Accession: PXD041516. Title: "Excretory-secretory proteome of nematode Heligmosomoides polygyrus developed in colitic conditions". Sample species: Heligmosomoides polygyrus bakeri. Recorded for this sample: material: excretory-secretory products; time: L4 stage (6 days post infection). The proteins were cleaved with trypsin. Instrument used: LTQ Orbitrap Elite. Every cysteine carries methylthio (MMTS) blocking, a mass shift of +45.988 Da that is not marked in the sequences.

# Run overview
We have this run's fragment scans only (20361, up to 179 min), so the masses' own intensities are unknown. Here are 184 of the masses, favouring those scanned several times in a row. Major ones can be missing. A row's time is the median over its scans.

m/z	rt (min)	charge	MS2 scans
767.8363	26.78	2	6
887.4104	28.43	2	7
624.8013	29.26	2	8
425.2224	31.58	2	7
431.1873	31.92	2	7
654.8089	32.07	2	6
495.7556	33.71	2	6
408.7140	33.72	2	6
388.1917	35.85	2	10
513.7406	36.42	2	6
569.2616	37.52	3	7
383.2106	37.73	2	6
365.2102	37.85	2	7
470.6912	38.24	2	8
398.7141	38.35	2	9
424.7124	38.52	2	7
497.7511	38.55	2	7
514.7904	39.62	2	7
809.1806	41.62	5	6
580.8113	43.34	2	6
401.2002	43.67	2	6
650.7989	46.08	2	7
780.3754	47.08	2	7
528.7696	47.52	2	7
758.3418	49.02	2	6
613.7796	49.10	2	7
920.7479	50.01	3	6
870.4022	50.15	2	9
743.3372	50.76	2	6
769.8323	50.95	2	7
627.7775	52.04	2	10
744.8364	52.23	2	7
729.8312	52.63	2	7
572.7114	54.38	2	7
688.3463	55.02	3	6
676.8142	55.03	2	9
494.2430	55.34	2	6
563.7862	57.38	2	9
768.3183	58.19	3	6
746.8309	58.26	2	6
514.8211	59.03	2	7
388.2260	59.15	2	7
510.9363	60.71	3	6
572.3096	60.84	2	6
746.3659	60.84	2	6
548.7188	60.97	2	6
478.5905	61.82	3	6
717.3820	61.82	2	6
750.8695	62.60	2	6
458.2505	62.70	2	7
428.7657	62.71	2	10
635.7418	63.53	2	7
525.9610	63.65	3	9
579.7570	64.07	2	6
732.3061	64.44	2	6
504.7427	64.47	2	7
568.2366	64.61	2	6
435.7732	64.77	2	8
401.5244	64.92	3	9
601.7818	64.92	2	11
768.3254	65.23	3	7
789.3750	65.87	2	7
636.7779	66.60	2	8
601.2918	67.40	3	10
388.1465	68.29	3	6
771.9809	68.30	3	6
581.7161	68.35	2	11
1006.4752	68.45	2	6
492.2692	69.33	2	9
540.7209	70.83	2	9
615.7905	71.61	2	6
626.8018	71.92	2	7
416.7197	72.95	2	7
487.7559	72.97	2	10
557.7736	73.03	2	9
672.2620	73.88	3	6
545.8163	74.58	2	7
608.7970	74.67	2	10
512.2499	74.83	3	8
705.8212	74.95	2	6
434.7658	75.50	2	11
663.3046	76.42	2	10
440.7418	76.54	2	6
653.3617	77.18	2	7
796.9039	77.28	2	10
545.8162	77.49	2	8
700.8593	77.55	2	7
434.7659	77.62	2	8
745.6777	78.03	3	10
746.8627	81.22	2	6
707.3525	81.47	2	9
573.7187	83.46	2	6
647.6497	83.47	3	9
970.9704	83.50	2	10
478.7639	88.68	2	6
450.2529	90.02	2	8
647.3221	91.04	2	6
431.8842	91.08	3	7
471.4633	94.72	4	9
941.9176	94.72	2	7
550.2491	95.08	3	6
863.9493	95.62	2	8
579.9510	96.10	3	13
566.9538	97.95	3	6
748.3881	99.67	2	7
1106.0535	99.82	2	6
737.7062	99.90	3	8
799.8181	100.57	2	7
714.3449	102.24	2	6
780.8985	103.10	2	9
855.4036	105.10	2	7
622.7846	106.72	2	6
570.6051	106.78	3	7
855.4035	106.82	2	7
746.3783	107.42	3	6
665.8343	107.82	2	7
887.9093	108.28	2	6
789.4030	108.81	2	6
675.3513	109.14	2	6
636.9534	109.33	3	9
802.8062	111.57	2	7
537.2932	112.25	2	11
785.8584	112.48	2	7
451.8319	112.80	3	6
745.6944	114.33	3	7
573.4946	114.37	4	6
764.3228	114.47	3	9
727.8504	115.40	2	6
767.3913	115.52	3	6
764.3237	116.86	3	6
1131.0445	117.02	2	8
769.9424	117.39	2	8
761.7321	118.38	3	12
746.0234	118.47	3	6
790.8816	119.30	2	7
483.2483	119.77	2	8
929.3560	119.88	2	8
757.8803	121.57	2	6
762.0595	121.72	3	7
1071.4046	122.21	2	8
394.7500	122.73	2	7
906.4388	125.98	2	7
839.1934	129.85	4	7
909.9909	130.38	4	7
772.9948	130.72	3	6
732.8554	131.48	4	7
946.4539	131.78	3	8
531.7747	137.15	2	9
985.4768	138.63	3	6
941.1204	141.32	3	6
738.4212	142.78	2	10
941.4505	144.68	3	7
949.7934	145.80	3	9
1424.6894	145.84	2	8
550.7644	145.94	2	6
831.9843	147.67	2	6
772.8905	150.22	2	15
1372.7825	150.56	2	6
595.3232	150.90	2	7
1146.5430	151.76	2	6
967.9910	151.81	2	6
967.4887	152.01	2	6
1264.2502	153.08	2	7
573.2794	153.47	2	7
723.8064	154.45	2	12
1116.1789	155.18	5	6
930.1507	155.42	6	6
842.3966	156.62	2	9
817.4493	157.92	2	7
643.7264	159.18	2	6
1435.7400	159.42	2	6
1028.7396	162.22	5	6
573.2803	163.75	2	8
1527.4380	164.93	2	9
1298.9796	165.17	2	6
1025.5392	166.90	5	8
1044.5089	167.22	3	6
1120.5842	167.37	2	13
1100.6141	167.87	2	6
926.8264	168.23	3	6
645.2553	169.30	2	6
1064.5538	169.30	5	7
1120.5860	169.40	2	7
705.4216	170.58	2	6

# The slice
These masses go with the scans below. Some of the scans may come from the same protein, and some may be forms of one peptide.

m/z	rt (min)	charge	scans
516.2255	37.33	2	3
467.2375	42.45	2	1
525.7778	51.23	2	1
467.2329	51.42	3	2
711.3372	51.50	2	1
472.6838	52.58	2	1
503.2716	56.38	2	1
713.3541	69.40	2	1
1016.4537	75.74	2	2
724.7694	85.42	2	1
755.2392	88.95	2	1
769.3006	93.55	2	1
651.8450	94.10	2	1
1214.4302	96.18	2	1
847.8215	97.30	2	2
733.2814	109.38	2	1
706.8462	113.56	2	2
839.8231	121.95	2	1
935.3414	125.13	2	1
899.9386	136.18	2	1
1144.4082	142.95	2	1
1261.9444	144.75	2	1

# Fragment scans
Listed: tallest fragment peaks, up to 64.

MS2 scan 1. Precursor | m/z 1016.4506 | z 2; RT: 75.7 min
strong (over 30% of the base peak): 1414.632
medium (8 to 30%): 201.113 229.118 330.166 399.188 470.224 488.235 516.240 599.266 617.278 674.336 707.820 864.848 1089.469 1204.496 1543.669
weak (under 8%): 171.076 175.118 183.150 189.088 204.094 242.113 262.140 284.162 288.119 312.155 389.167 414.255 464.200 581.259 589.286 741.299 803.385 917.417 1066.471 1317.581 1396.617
What each peak is:
y_2 +DK: 262.140
y_4 +DS: 464.200
y_6 +PI: 674.336
y_7 +E: 803.385
y_8 +N: 917.417
y_10 +GD: 1089.469
y_11 +D: 1204.496
y_12 +I: 1317.581
y_13 +P: 1414.632
y_13^2+: 707.820
y_14 +E: 1543.669
b_2 +DL: 229.118
b_3 +T: 330.166
b_5 +SA: 488.235
b_6 +E: 617.278
y_13-H2O: 1396.617
b_3-H2O: 312.155
b_4-H2O: 399.188
b_5-H2O: 470.224
b_6-H2O: 599.266
a_6: 589.286
internal TS-H2O: 171.076
internal TS: 189.088
internal SAE: 288.119
internal TSAE: 389.167
Proposed peptides:
- DLTSAEPIDGDNEPIDSDK selected as M+1	90%

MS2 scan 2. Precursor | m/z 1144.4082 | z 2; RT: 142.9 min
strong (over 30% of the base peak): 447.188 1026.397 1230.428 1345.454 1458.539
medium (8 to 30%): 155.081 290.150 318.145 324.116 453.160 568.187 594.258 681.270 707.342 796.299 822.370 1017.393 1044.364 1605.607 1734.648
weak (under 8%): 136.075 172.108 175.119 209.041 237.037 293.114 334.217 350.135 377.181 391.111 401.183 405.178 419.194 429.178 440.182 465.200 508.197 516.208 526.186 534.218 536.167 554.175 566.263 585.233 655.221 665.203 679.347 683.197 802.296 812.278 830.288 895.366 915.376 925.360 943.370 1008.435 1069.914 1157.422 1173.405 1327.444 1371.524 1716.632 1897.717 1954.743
What each peak is:
y_1 +R: 175.119
y_2 +C: 324.116
y_3 +E: 453.160
y_4 +D: 568.187
y_5 +I: 681.270
y_6 +D: 796.299
y_7 +V: 895.366
y_8 +C: 1044.364
y_9 +E: 1173.405
y_10 +G: 1230.428
y_11 +D: 1345.454
y_12 +L: 1458.539
y_13 +F: 1605.607
y_14 +E: 1734.648
y_15 +Y: 1897.717
y_16 +G: 1954.743
y_17^2+ +P: 1026.397
y_18^2+ +S: 1069.914
b_2 +CS: 237.037
b_4 +PG: 391.111
b_5 +Y: 554.175
b_7 +EF: 830.288
b_8 +L: 943.370
y_11-H2O: 1327.444
y_14-H2O: 1716.632
y_17-H2O^2+: 1017.393
b_5-H2O: 536.167
b_6-H2O: 665.203
b_7-H2O: 812.278
b_8-H2O: 925.360
a_2: 209.041
a_7: 802.296
a_8: 915.376
internal PG: 155.081
internal YE: 293.114
internal PGY: 318.145
internal GYE: 350.135
internal SPGY: 405.178
internal YEF: 440.182
internal PGYE: 447.188
internal PGYEF: 594.258
internal PGYEFL: 707.342
Imm-Y: 136.075
Proposed peptides:
- CSPGYEFLDGECVDIDECR	99%

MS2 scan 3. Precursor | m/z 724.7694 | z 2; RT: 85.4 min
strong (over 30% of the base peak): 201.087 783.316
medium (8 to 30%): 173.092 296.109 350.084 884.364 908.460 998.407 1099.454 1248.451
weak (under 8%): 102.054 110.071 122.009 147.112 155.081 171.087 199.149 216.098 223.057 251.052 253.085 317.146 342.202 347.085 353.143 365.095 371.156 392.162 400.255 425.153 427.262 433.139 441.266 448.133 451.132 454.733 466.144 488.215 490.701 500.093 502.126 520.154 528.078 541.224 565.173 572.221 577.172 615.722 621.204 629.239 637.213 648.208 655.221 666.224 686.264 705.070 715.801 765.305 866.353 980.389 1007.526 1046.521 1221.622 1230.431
What each peak is:
y_1 +K: 147.112
y_2 +C: 296.109
y_3 +E: 425.153
y_4 +F: 572.221
y_5 +G: 629.239
y_6 +G: 686.264
y_7 +P: 783.316
y_7^2+: 392.162
y_8 +T: 884.364
y_9 +N: 998.407
y_10 +T: 1099.454
y_11 +C: 1248.451
b_2 +AE: 201.087
b_3 +C: 350.084
b_4 +T: 451.132
b_5 +N: 565.173
b_6 +T: 666.224
y_7-H2O: 765.305
y_8-H2O: 866.353
y_9-H2O: 980.389
y_9-H2O^2+: 490.701
y_10-H2O^2+: 541.224
y_11-H2O: 1230.431
y_11-H2O^2+: 615.722
b_6-H2O: 648.208
a_2: 173.092
internal PG: 155.081
internal TN: 216.098
internal CT-CO: 223.057
internal CT: 251.052
internal TNT: 317.146
internal CTN-H2O: 347.085
internal CTN: 365.095
internal CTNT: 466.144
internal PGGFE: 488.215
internal PGGFEC: 637.213
Imm-E: 102.054
Proposed peptides:
- AECTNTPGGFECK	99%

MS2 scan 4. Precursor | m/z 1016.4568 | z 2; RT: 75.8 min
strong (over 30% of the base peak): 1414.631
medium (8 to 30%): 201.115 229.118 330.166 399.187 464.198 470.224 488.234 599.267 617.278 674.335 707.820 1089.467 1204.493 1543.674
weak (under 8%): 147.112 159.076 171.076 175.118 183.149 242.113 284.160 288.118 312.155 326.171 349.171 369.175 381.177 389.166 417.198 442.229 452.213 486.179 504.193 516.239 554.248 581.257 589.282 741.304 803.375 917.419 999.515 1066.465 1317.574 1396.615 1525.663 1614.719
What each peak is:
y_1 +K: 147.112
y_3 +SD: 349.171
y_4 +D: 464.198
y_6 +PI: 674.335
y_7 +E: 803.375
y_8 +N: 917.419
y_10 +GD: 1089.467
y_11 +D: 1204.493
y_12 +I: 1317.574
y_13 +P: 1414.631
y_13^2+: 707.820
y_14 +E: 1543.674
y_15 +A: 1614.719
b_2 +DL: 229.118
b_3 +T: 330.166
b_4 +S: 417.198
b_5 +A: 488.234
b_6 +E: 617.278
y_13-H2O: 1396.615
y_14-H2O: 1525.663
b_3-H2O: 312.155
b_4-H2O: 399.187
b_5-H2O: 470.224
b_6-H2O: 599.267
a_6: 589.282
internal SA: 159.076
internal SAE: 288.118
internal PID: 326.171
internal TSAE: 389.166
Proposed peptides:
- DLTSAEPIDGDNEPIDSDK selected as M+1	99%

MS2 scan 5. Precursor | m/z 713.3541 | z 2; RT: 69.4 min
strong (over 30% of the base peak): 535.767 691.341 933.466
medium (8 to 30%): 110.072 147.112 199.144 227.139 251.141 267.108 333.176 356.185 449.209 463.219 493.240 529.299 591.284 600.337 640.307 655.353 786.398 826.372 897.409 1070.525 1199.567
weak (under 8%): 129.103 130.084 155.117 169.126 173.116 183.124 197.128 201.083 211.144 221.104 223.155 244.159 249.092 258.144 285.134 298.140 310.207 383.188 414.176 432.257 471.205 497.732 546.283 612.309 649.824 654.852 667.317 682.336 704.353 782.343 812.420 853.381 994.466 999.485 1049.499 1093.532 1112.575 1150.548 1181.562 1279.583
What each peak is:
y_1 +K: 147.112
y_3 +GE: 333.176
y_5 +PV: 529.299
y_6 +A: 600.337
y_8 +AD: 786.398
y_9 +F: 933.466
y_10 +H: 1070.525
y_10^2+: 535.767
y_11 +E: 1199.567
y_12^2+ +V: 649.824
b_2 +[+26.0157]-TV: 227.139
b_3 +E: 356.185
b_4 +H: 493.240
b_5 +F: 640.307
b_7 +AD: 826.372
b_8 +A: 897.409
b_8^2+: 449.209
b_9 +P: 994.466
b_9^2+: 497.732
b_10 +V: 1093.532
b_11 +G: 1150.548
b_12 +E: 1279.583
y_1-H2O: 129.103
y_2-H2O: 258.144
y_11-H2O: 1181.562
y_11-H2O^2+: 591.284
a_2: 199.144
a_5: 612.309
precursor-H2O^2+: 704.353
internal PV: 197.128
internal EH: 267.108
internal HF: 285.134
internal EHF: 414.176
Imm-H: 110.072
Proposed peptides:
- [+26.0157]-TVEHFADAPVGEK	60%
- something unlisted	40%

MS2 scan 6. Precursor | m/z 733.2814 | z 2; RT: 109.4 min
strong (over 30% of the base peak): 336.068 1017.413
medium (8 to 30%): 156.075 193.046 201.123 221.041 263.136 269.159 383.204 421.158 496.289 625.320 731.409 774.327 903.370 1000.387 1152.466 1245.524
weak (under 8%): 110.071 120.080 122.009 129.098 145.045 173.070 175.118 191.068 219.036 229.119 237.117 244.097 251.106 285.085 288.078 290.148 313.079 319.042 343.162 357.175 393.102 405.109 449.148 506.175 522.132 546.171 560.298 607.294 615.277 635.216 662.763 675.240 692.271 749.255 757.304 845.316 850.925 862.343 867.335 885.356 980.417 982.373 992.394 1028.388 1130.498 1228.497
What each peak is:
y_1 +H: 156.075
y_2 +L: 269.159
y_3 +N: 383.204
y_4 +L: 496.289
y_6 +CE: 774.327
y_7 +E: 903.370
y_8 +N: 1017.413
y_9 +I: 1130.498
y_10 +D: 1245.524
b_2 +CA: 221.041
b_3 +D: 336.068
b_4 +I: 449.148
y_6-NH3: 757.304
y_7-H2O: 885.356
y_8-NH3: 1000.387
y_10-NH3: 1228.497
b_5-NH3: 546.171
a_1: 122.009
a_2: 193.046
a_4: 421.158
internal DI-CO: 201.123
internal DI: 229.119
internal DIN: 343.162
internal INE: 357.175
internal INEC: 506.175
internal NECE: 522.132
Imm-H: 110.071
Proposed peptides:
- CADINECELNLH	99%

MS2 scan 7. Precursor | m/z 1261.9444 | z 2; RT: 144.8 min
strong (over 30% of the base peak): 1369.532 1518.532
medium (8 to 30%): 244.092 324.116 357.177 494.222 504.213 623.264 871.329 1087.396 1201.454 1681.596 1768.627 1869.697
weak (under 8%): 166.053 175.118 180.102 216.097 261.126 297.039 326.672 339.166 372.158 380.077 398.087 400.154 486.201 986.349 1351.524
What each peak is:
y_1 +R: 175.118
y_2 +C: 324.116
y_4 +GI: 494.222
y_5 +E: 623.264
y_7 +CV: 871.329
y_9 +SE: 1087.396
y_10 +N: 1201.454
y_12 +PA: 1369.532
y_13 +C: 1518.532
y_14 +Y: 1681.596
y_15 +S: 1768.627
b_2 +NE: 244.092
b_3 +L: 357.177
b_4 +M[+15.9949]: 504.213
y_12-H2O: 1351.524
b_3-H2O: 339.166
b_4-H2O: 486.201
b_8-H2O: 986.349
a_2: 216.097
internal LM[+15.9949]: 261.126
internal M[+15.9949]C: 297.039
internal M[+15.9949]CT-H2O: 380.077
internal M[+15.9949]CT: 398.087
Proposed peptides:
- NELM[+15.9949]CTSYCPANSECVEGICR selected as M+1	99%

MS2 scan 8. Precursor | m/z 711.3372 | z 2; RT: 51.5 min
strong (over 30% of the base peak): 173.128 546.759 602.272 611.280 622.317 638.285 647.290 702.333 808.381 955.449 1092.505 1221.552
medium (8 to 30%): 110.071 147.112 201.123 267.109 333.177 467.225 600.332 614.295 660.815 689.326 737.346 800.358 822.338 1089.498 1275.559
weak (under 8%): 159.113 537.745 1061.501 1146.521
What each peak is:
y_1 +K: 147.112
y_3 +GE: 333.177
y_6 +APV: 600.332
y_7 +D[+21.9819]: 737.346
y_8 +A: 808.381
y_9 +F: 955.449
y_10 +H: 1092.505
y_10^2+: 546.759
y_11 +E: 1221.552
y_11^2+: 611.280
y_12^2+ +V: 660.815
b_2 +TV: 201.123
b_4 +EH: 467.225
b_5 +F: 614.295
b_7 +AD[+21.9819]: 822.338
b_10 +APV: 1089.498
b_11 +G: 1146.521
b_12 +E: 1275.559
b_12^2+: 638.285
y_11-H2O^2+: 602.272
a_2: 173.128
a_10: 1061.501
precursor-H2O^2+: 702.333
internal EH: 267.109
Imm-H: 110.071
Proposed peptides:
- TVEHFADAPVGEK with a sodium ion in place of a proton (+21.982 Da) (unlocalised)	90%

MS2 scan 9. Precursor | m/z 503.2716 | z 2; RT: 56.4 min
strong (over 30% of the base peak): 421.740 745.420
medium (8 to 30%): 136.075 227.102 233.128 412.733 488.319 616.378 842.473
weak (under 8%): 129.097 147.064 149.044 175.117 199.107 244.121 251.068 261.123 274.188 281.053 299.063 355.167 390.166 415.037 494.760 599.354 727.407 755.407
What each peak is:
y_1 +R: 175.117
y_2 +V: 274.188
y_4 +TL: 488.319
y_5 +Q: 616.378
y_6 +E: 745.420
y_7 +P: 842.473
y_7^2+: 421.740
b_2 +YP: 261.123
b_3 +E: 390.166
y_5-NH3: 599.354
y_6-H2O: 727.407
y_7-H2O^2+: 412.733
a_2: 233.128
precursor-NH3^2+: 494.760
internal PE-CO: 199.107
internal PE: 227.102
Imm-Y: 136.075
Proposed peptides:
- YPEQTLVR	98%

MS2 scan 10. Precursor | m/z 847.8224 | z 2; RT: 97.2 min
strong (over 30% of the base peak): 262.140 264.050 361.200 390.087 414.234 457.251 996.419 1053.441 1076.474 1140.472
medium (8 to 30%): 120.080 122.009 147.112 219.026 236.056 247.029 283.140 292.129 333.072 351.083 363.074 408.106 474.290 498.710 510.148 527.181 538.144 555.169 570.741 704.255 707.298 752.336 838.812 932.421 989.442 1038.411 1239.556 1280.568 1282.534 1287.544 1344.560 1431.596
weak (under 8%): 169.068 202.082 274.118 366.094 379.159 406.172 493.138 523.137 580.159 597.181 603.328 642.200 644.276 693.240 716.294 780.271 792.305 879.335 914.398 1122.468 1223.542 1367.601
What each peak is:
y_1 +K: 147.112
y_2 +D: 262.140
y_4 +IV: 474.290
y_5 +E: 603.328
y_6 +C: 752.336
y_8 +PM[+15.9949]: 996.419
y_8^2+: 498.710
y_9 +G: 1053.441
y_10 +S: 1140.472
y_10^2+: 570.741
y_11 +F: 1287.544
y_11^2+: 644.276
y_12 +G: 1344.560
y_13 +S: 1431.596
y_13^2+: 716.294
b_2 +CN: 264.050
b_3 +S: 351.083
b_4 +G: 408.106
b_5 +F: 555.169
b_6 +S: 642.200
y_8-CH4SO: 932.421
y_9-CH4SO: 989.442
y_10-CH4SO: 1076.474
y_10-H2O: 1122.468
y_11-CH4SO: 1223.542
y_12-CH4SO: 1280.568
y_13-CH4SO: 1367.601
y_13-H2O^2+: 707.298
b_3-H2O: 333.072
b_4-H2O: 390.087
b_5-NH3: 538.144
a_1: 122.009
a_2: 236.056
precursor-H2O^2+: 838.812
internal NS: 202.082
internal SGF-H2O: 274.118
internal SGF: 292.129
internal SGFS: 379.159
internal NSGF: 406.172
internal PM[+15.9949]CE: 523.137
Imm-F: 120.080
Proposed peptides:
- CNSGFSGPM[+15.9949]CEIVDK	70%
- CNSGFSGP[+15.9949]MCEIVDK	30%
Same sequence; the site is what is uncertain.

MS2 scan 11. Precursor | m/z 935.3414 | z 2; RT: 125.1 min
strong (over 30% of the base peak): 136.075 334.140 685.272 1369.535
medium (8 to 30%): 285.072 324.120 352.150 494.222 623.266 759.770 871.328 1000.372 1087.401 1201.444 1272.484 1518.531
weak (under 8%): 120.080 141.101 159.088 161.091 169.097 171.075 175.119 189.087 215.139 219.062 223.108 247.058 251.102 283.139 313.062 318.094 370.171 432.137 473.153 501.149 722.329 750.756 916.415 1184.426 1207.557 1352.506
What each peak is:
y_1 +R: 175.119
y_4 +GIC: 494.222
y_5 +E: 623.266
y_6 +V: 722.329
y_7 +C: 871.328
y_8 +E: 1000.372
y_9 +S: 1087.401
y_10 +N: 1201.444
y_11 +A: 1272.484
y_12 +P: 1369.535
y_12^2+: 685.272
y_13 +C: 1518.531
y_13^2+: 759.770
b_2 +TS: 189.087
b_3 +Y: 352.150
b_4 +C: 501.149
y_10-NH3: 1184.426
y_12-NH3: 1352.506
b_2-H2O: 171.075
b_3-H2O: 334.140
a_2: 161.091
a_4: 473.153
internal PA-CO: 141.101
internal PA: 169.097
internal CP-CO: 219.062
internal SY-CO: 223.108
internal CP: 247.058
internal SY: 251.102
internal PAN: 283.139
internal CPA: 318.094
internal PANS: 370.171
internal CPAN: 432.137
Imm-Y: 136.075
Proposed peptides:
- TSYCPANSECVEGICR	99%

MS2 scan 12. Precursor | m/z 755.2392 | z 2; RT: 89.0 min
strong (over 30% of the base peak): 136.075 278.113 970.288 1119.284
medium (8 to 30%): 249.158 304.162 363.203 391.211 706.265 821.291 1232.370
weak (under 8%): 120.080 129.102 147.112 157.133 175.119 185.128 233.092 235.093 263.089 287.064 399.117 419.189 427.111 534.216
What each peak is:
y_1 +R: 175.119
y_2 +E: 304.162
y_3 +D: 419.189
y_4 +D: 534.216
y_6 +GD: 706.265
y_7 +D: 821.291
y_8 +C: 970.288
y_9 +C: 1119.284
y_10 +I: 1232.370
b_3 +GGY: 278.113
internal IC-CO: 235.093
internal IC: 263.089
Imm-Y: 136.075
Proposed peptides:
- GGYICCDGDDDER	99%

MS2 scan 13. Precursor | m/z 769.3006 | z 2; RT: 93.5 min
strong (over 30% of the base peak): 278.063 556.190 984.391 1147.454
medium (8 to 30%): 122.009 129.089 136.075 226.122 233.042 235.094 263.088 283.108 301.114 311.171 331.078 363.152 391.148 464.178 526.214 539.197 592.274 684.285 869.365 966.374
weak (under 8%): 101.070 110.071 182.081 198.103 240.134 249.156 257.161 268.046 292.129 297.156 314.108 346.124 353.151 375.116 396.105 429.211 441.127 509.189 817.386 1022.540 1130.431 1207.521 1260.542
What each peak is:
y_1 +Y: 182.081
y_2 +C: 331.078
y_4 +PQ: 556.190
y_5 +K: 684.285
y_7 +GQ: 869.365
y_8 +D: 984.391
y_9 +Y: 1147.454
y_10 +L: 1260.542
b_3 +GAC: 278.063
b_4 +L: 391.148
b_11: 1207.521
y_3-H2O: 441.127
y_8-H2O: 966.374
y_9-NH3: 1130.431
a_2: 101.070
a_4: 363.152
internal CL-CO: 235.094
internal QK: 257.161
internal CL: 263.088
internal DGQ: 301.114
internal PQC: 375.116
internal DGQK: 429.211
internal YDGQ: 464.178
Imm-Y: 136.075
Proposed peptides:
- GACLYDGQKPQCY	99%

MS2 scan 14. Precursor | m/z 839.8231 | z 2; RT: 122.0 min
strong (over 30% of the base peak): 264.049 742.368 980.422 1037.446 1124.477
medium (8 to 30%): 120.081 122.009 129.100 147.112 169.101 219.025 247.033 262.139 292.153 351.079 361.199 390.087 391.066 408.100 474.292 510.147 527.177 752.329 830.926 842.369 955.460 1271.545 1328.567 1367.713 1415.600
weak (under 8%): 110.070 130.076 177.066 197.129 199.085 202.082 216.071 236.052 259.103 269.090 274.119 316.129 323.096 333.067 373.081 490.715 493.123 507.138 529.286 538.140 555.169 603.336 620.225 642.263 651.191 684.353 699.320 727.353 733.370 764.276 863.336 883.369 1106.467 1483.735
What each peak is:
y_1 +K: 147.112
y_2 +D: 262.139
y_4 +IV: 474.292
y_5 +E: 603.336
y_6 +C: 752.329
y_7 +M: 883.369
y_8 +P: 980.422
y_8^2+: 490.715
y_9 +G: 1037.446
y_10 +S: 1124.477
y_11 +F: 1271.545
y_12 +G: 1328.567
y_13 +S: 1415.600
b_2 +CN: 264.049
b_3 +S: 351.079
b_4 +G: 408.100
b_5 +F: 555.169
y_10-H2O: 1106.467
b_3-H2O: 333.067
b_4-H2O: 390.087
b_5-NH3: 538.140
a_1: 122.009
a_2: 236.052
a_5: 527.177
internal NS: 202.082
internal NSG: 259.103
internal PMCE: 507.138
internal PMCEI: 620.225
Imm-F: 120.081
Proposed peptides:
- CNSGFSGPMCEIVDK	99%

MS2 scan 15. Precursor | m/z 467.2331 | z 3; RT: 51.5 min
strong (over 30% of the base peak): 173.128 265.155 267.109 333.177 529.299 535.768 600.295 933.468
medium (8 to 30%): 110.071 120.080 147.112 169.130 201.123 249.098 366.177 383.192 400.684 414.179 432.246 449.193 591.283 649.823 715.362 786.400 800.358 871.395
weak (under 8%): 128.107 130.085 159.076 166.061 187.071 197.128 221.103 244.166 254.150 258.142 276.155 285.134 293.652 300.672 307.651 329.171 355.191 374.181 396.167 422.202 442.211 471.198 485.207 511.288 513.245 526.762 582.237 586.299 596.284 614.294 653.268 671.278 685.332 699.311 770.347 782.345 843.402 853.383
Relative to scan 8, the neutral mass is about 21.98 Da lighter. Shared peaks include scan 8's b_2, b_5, y_1 and y_3. Shifted by that mass, divided by the ion's charge: scan 8's b_7 to 800.358, y_7 to 715.362, y_8 to 786.400, y_9 to 933.468, y_10^2+ to 535.768.
What each peak is:
y_1 +K: 147.112
y_2 +E: 276.155
y_3 +G: 333.177
y_4 +V: 432.246
y_5 +P: 529.299
y_5^2+: 265.155
y_6^2+ +A: 300.672
y_7 +D: 715.362
y_8 +A: 786.400
y_9 +F: 933.468
y_10^2+ +H: 535.768
y_12^2+ +VE: 649.823
b_2 +TV: 201.123
b_5 +EHF: 614.294
b_5^2+: 307.651
b_6 +A: 685.332
b_7 +D: 800.358
b_7^2+: 400.684
b_8 +A: 871.395
y_1-NH3: 130.085
y_2-H2O: 258.142
y_5-H2O: 511.288
y_10-H2O^2+: 526.762
y_11-H2O^2+: 591.283
b_5-H2O: 596.284
b_7-H2O: 782.345
b_8-H2O: 853.383
a_2: 173.128
a_5: 586.299
a_8: 843.402
internal AD-CO: 159.076
internal AD: 187.071
internal PV: 197.128
internal EH-H2O: 249.098
internal PVG: 254.150
internal EH: 267.109
internal HF: 285.134
internal VEH: 366.177
internal DAPV: 383.192
internal EHF-H2O: 396.167
internal EHF: 414.179
internal HFAD: 471.198
internal VEHF: 513.245
Imm-H: 110.071
Imm-F: 120.080
Proposed peptides:
- TVEHFADAPVGEK	99%

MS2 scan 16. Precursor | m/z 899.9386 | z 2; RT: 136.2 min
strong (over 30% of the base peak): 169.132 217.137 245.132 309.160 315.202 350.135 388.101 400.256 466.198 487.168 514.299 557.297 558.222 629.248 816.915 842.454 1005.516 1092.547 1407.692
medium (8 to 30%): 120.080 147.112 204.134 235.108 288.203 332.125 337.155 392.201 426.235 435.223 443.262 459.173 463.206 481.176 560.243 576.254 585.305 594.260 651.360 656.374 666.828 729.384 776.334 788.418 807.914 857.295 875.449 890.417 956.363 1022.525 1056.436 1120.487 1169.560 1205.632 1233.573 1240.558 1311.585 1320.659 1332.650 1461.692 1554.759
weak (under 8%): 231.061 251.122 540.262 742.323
What each peak is:
y_1 +K: 147.112
y_3 +PA: 315.202
y_4 +Q: 443.262
y_6 +VN: 656.374
y_7 +W: 842.454
y_8 +Y: 1005.516
y_9 +S: 1092.547
y_10 +I: 1205.632
y_11 +D: 1320.659
y_12 +S: 1407.692
y_13 +F: 1554.759
b_2 +LM: 245.132
b_3 +F: 392.201
b_5 +SD: 594.260
y_4-NH3: 426.235
b_5-H2O: 576.254
a_2: 217.137
internal FS: 235.108
internal FSD-H2O: 332.125
internal FSD: 350.135
internal MFSD: 481.176
Imm-F: 120.080
Proposed peptides:
- LMFSDISYWVNQPAK	90%

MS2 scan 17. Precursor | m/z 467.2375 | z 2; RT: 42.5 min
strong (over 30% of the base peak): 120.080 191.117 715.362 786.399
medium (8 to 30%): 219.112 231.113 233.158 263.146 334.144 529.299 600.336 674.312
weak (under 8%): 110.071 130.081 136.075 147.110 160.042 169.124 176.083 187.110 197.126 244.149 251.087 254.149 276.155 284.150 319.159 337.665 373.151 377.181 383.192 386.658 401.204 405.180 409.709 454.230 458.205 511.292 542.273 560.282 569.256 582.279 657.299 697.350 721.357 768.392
Relative to scan 15, the neutral mass is about 466.22 Da lighter. The peaks in common include scan 15's y_1, y_2, y_5, y_7 and y_8. Shifted by that mass: that scan's b_6 to 219.112 (b_2 here), b_7 to 334.144 (b_3 here), b_8 to 405.180 (b_4 here).
What each peak is:
y_1 +K: 147.110
y_2 +E: 276.155
y_5 +PVG: 529.299
y_6 +A: 600.336
y_7 +D: 715.362
y_8 +A: 786.399
b_2 +FA: 219.112
b_3 +D: 334.144
b_4 +A: 405.180
y_5-H2O: 511.292
y_7-H2O: 697.350
y_8-H2O: 768.392
a_2: 191.117
a_4: 377.181
internal PVG: 254.149
internal DAPV: 383.192
Imm-F: 120.080
Proposed peptides:
- FADAPVGEK	99%

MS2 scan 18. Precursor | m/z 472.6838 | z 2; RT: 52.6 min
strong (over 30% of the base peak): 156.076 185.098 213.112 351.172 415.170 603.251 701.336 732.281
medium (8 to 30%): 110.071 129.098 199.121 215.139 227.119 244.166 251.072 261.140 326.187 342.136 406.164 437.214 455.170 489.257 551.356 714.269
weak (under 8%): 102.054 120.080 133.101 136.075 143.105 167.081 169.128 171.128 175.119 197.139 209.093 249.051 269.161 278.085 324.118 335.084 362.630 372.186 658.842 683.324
What each peak is:
y_1 +H: 156.076
y_2 +L: 269.161
y_3 +G: 326.187
y_6 +ECQ: 732.281
y_7^2+ +P: 415.170
y_4-NH3: 437.214
y_6-H2O: 714.269
y_7-H2O^2+: 406.164
b_3-H2O: 324.118
internal CQG: 335.084
Imm-E: 102.054
Imm-H: 110.071
Proposed peptides:
- DPECQGLH	99%

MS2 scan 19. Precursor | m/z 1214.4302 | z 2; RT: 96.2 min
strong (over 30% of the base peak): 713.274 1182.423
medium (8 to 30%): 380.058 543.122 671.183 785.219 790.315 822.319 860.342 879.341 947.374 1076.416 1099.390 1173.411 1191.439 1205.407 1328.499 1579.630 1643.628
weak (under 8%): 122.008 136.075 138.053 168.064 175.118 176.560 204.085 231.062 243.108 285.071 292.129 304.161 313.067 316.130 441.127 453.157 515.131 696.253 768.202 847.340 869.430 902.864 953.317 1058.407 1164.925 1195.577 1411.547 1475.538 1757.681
What each peak is:
y_1 +R: 175.118
y_2 +E: 304.161
y_3 +C: 453.157
y_5 +PY: 713.274
y_6 +F: 860.342
y_7 +S: 947.374
y_8 +E: 1076.416
y_9 +D: 1191.439
y_10 +H: 1328.499
y_11 +M[+15.9949]: 1475.538
y_13 +PA: 1643.628
y_13^2+: 822.319
y_14 +N: 1757.681
y_14^2+: 879.341
y_17^2+ +CYQ: 1099.390
b_2 +DD: 231.062
b_3 +C: 380.058
b_4 +Y: 543.122
b_5 +Q: 671.183
b_6 +N: 785.219
b_8 +PA: 953.317
y_5-NH3: 696.253
y_8-H2O: 1058.407
y_11-CH4SO: 1411.547
y_13-CH4SO: 1579.630
y_13-CH4SO^2+: 790.315
y_14-CH4SO^2+: 847.340
b_6-NH3: 768.202
b_10-CH4SO: 1173.411
precursor-CH4SO^2+: 1182.423
precursor-H2O^2+: 1205.407
internal QN: 243.108
internal CY-CO: 285.071
internal YQ: 292.129
internal CY: 313.067
internal PAM[+15.9949]: 316.130
internal CYQ: 441.127
Imm-Y: 136.075
Proposed peptides:
- DDCYQNPAM[+15.9949]HDESFPYCER	99%

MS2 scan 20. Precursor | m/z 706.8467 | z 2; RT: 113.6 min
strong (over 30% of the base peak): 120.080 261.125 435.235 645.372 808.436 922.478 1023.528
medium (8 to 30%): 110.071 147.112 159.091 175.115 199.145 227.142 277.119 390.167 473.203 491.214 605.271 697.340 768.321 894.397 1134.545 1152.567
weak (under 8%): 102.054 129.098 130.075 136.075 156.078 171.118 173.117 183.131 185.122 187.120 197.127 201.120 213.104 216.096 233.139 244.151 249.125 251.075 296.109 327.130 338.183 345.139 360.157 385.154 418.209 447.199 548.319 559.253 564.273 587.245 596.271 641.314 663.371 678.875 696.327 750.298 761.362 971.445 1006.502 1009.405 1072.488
What each peak is:
y_2 +YR: 338.183
y_3 +P: 435.235
y_4 +I: 548.319
y_5 +P: 645.372
y_6 +Y: 808.436
y_7 +N: 922.478
y_8 +T: 1023.528
y_9 +E: 1152.567
b_2 +[+42.0106]-AF: 261.125
b_3 +E: 390.167
b_4 +T: 491.214
b_6 +NY: 768.321
y_3-NH3: 418.209
y_8-NH3: 1006.502
y_10-H2O^2+: 641.314
b_4-H2O: 473.203
b_5-H2O: 587.245
internal TN: 216.096
internal FE-CO: 249.125
internal FE: 277.119
internal ETN-H2O: 327.130
internal ETN: 345.139
Imm-E: 102.054
Imm-F: 120.080
Imm-Y: 136.075
Proposed peptides:
- [+42.0106]-AFETNYPIPYR	99%

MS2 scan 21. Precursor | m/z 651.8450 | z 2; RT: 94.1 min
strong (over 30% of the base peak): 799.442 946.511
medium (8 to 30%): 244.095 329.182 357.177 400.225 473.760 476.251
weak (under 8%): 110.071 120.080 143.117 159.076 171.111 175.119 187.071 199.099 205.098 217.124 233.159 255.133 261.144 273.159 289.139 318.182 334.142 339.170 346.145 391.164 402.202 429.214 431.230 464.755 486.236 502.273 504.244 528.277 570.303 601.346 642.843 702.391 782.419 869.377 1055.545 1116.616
What each peak is:
y_1 +R: 175.119
y_4 +NVN: 502.273
y_5 +V: 601.346
y_6 +T: 702.391
y_7 +P: 799.442
y_7^2+: 400.225
y_8 +F: 946.511
y_8^2+: 473.760
y_10 +GL: 1116.616
b_2 +GE: 187.071
b_3 +G: 244.095
b_4 +L: 357.177
b_5 +F: 504.244
y_7-NH3: 782.419
y_8-H2O^2+: 464.755
b_4-H2O: 339.170
b_5-H2O: 486.236
a_2: 159.076
a_4: 329.182
a_5: 476.251
precursor-H2O^2+: 642.843
internal GLF: 318.182
Imm-F: 120.080
Proposed peptides:
- GEGLFPTVNVNR	99%

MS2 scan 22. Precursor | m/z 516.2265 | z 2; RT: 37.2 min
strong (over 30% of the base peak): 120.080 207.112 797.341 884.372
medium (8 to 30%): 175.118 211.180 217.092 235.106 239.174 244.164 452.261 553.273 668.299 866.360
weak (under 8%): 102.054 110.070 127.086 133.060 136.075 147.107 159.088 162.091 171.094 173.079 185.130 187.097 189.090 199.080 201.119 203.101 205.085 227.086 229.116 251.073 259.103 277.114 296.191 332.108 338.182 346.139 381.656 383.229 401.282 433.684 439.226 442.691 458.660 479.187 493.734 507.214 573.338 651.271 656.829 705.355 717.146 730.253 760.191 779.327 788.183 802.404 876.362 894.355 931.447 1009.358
What each peak is:
y_1 +R: 175.118
y_2 +Y: 338.182
y_3 +T: 439.226
y_4 +N: 553.273
y_5 +D: 668.299
y_6 +E: 797.341
y_7 +S: 884.372
y_7^2+: 442.691
b_2 +FS: 235.106
y_5-NH3: 651.271
y_6-H2O: 779.327
y_7-H2O: 866.360
y_7-H2O^2+: 433.684
b_3-H2O: 346.139
a_2: 207.112
precursor-H2O^2+: 507.214
internal SED: 332.108
Imm-E: 102.054
Imm-F: 120.080
Imm-Y: 136.075
Proposed peptides:
- FSEDNTYR	99%

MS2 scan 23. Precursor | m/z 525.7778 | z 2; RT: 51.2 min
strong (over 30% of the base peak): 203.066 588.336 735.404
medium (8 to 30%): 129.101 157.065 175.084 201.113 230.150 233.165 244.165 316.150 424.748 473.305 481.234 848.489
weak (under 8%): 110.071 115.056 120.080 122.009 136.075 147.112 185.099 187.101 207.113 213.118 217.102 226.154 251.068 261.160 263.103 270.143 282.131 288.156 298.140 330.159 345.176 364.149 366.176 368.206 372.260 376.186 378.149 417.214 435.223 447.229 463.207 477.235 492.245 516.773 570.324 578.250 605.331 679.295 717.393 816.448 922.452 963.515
What each peak is:
y_1 +K: 147.112
y_2 +P: 244.165
y_3 +K: 372.260
y_4 +T: 473.305
y_5 +D: 588.336
y_6 +F: 735.404
y_6^2+: 368.206
y_7 +I: 848.489
y_7^2+: 424.748
y_8 +D: 963.515
b_2 +SD: 203.066
b_3 +I: 316.150
b_5 +FD: 578.250
b_6 +T: 679.295
y_1-H2O: 129.101
y_2-H2O: 226.154
y_5-H2O: 570.324
y_6-H2O: 717.393
b_3-H2O: 298.140
a_3: 288.156
precursor-H2O^2+: 516.773
internal TK: 230.150
internal IF-CO: 233.165
internal IF: 261.160
internal FD: 263.103
internal DTK: 345.176
internal FDT: 364.149
internal DIF: 376.186
internal IFDT: 477.235
internal FDTK: 492.245
Imm-F: 120.080
Proposed peptides:
- SDIFDTKPK	99%

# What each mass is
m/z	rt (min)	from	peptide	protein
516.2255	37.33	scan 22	FSEDNTYR	Transforming growth factor beta mimic 9 (A0A2P1IQ82)
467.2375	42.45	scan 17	FADAPVGEK	BZIP domain-containing protein (A0A183FNB5)
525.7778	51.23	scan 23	SDIFDTKPK	EGF-like domain-containing protein (A0A3P7Z4N2)
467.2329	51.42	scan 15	TVEHFADAPVGEK	BZIP domain-containing protein (A0A183FNB5)
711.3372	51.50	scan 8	TVEHFADAPVGEK, carrying a sodium ion in place of a proton (+21.982 Da) at an undetermined site	BZIP domain-containing protein (A0A183FNB5)
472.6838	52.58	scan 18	DPECQGLH	EGF-like domain-containing protein (A0A3P7Z4N2)
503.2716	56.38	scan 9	YPEQTLVR	Transforming growth factor beta mimic 9 (A0A2P1IQ82)
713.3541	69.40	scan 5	[+26.0157]-TVEHFADAPVGEK (uncertain)	BZIP domain-containing protein (A0A183FNB5), if the peptide is right
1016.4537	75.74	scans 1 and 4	DLTSAEPIDGDNEPIDSDK selected as M+1	EGF-like domain-containing protein (A0A3P7Z4N2)
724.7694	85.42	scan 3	AECTNTPGGFECK	EGF-like domain-containing protein (A0A3P7Z4N2)
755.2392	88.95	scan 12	GGYICCDGDDDER	EGF-like domain-containing protein (A0A3P7Z4N2)
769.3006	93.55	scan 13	GACLYDGQKPQCY	EGF-like domain-containing protein (A0A3P7Z4N2)
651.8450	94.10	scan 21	GEGLFPTVNVNR	EGF-like domain-containing protein (A0A3P7Z4N2)
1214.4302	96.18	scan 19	DDCYQNPAM[+15.9949]HDESFPYCER	EGF-like domain-containing protein (A0A3P7Z4N2)
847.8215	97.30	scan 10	CNSGFSGPM[+15.9949]CEIVDK (site uncertain)	EGF-like domain-containing protein (A0A3P7Z4N2)
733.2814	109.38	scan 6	CADINECELNLH	EGF-like domain-containing protein (A0A3P7Z4N2)
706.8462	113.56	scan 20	[+42.0106]-AFETNYPIPYR	Galectin (A0A3P8DGW1)
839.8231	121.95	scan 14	CNSGFSGPMCEIVDK	EGF-like domain-containing protein (A0A3P7Z4N2)
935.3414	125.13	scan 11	TSYCPANSECVEGICR	EGF-like domain-containing protein (A0A3P7Z4N2)
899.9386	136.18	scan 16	LMFSDISYWVNQPAK	Transforming growth factor beta mimic 9 (A0A2P1IQ82)
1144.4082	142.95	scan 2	CSPGYEFLDGECVDIDECR	EGF-like domain-containing protein (A0A3P7Z4N2)
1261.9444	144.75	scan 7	NELM[+15.9949]CTSYCPANSECVEGICR selected as M+1	EGF-like domain-containing protein (A0A3P7Z4N2)

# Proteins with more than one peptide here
- Scans 1, 2, 3, 4, 6, 7, 10, 11, 12, 13, 14, 18, 19, 21 and 23: 13 peptides of EGF-like domain-containing protein (HPBE_LOCUS13055, A0A3P7Z4N2). These scans cover residues 73-91, 101-128, 207-218, 239-257, 266-278, 355-367, 651-658, 705-716, 718-738, 851-859 and 1213-1231 of its 1462 residues.
- Scans 8, 15 and 17: 2 peptides of BZIP domain-containing protein (HPBE_LOCUS8975, A0A183FNB5). These scans cover residues 40-52 of its 129 residues. Scan 5 may belong here too.
- Scans 9, 16 and 22: 3 peptides of Transforming growth factor beta mimic 9 (A0A2P1IQ82). These scans cover residues 136-143 and 191-213 of its 251 residues.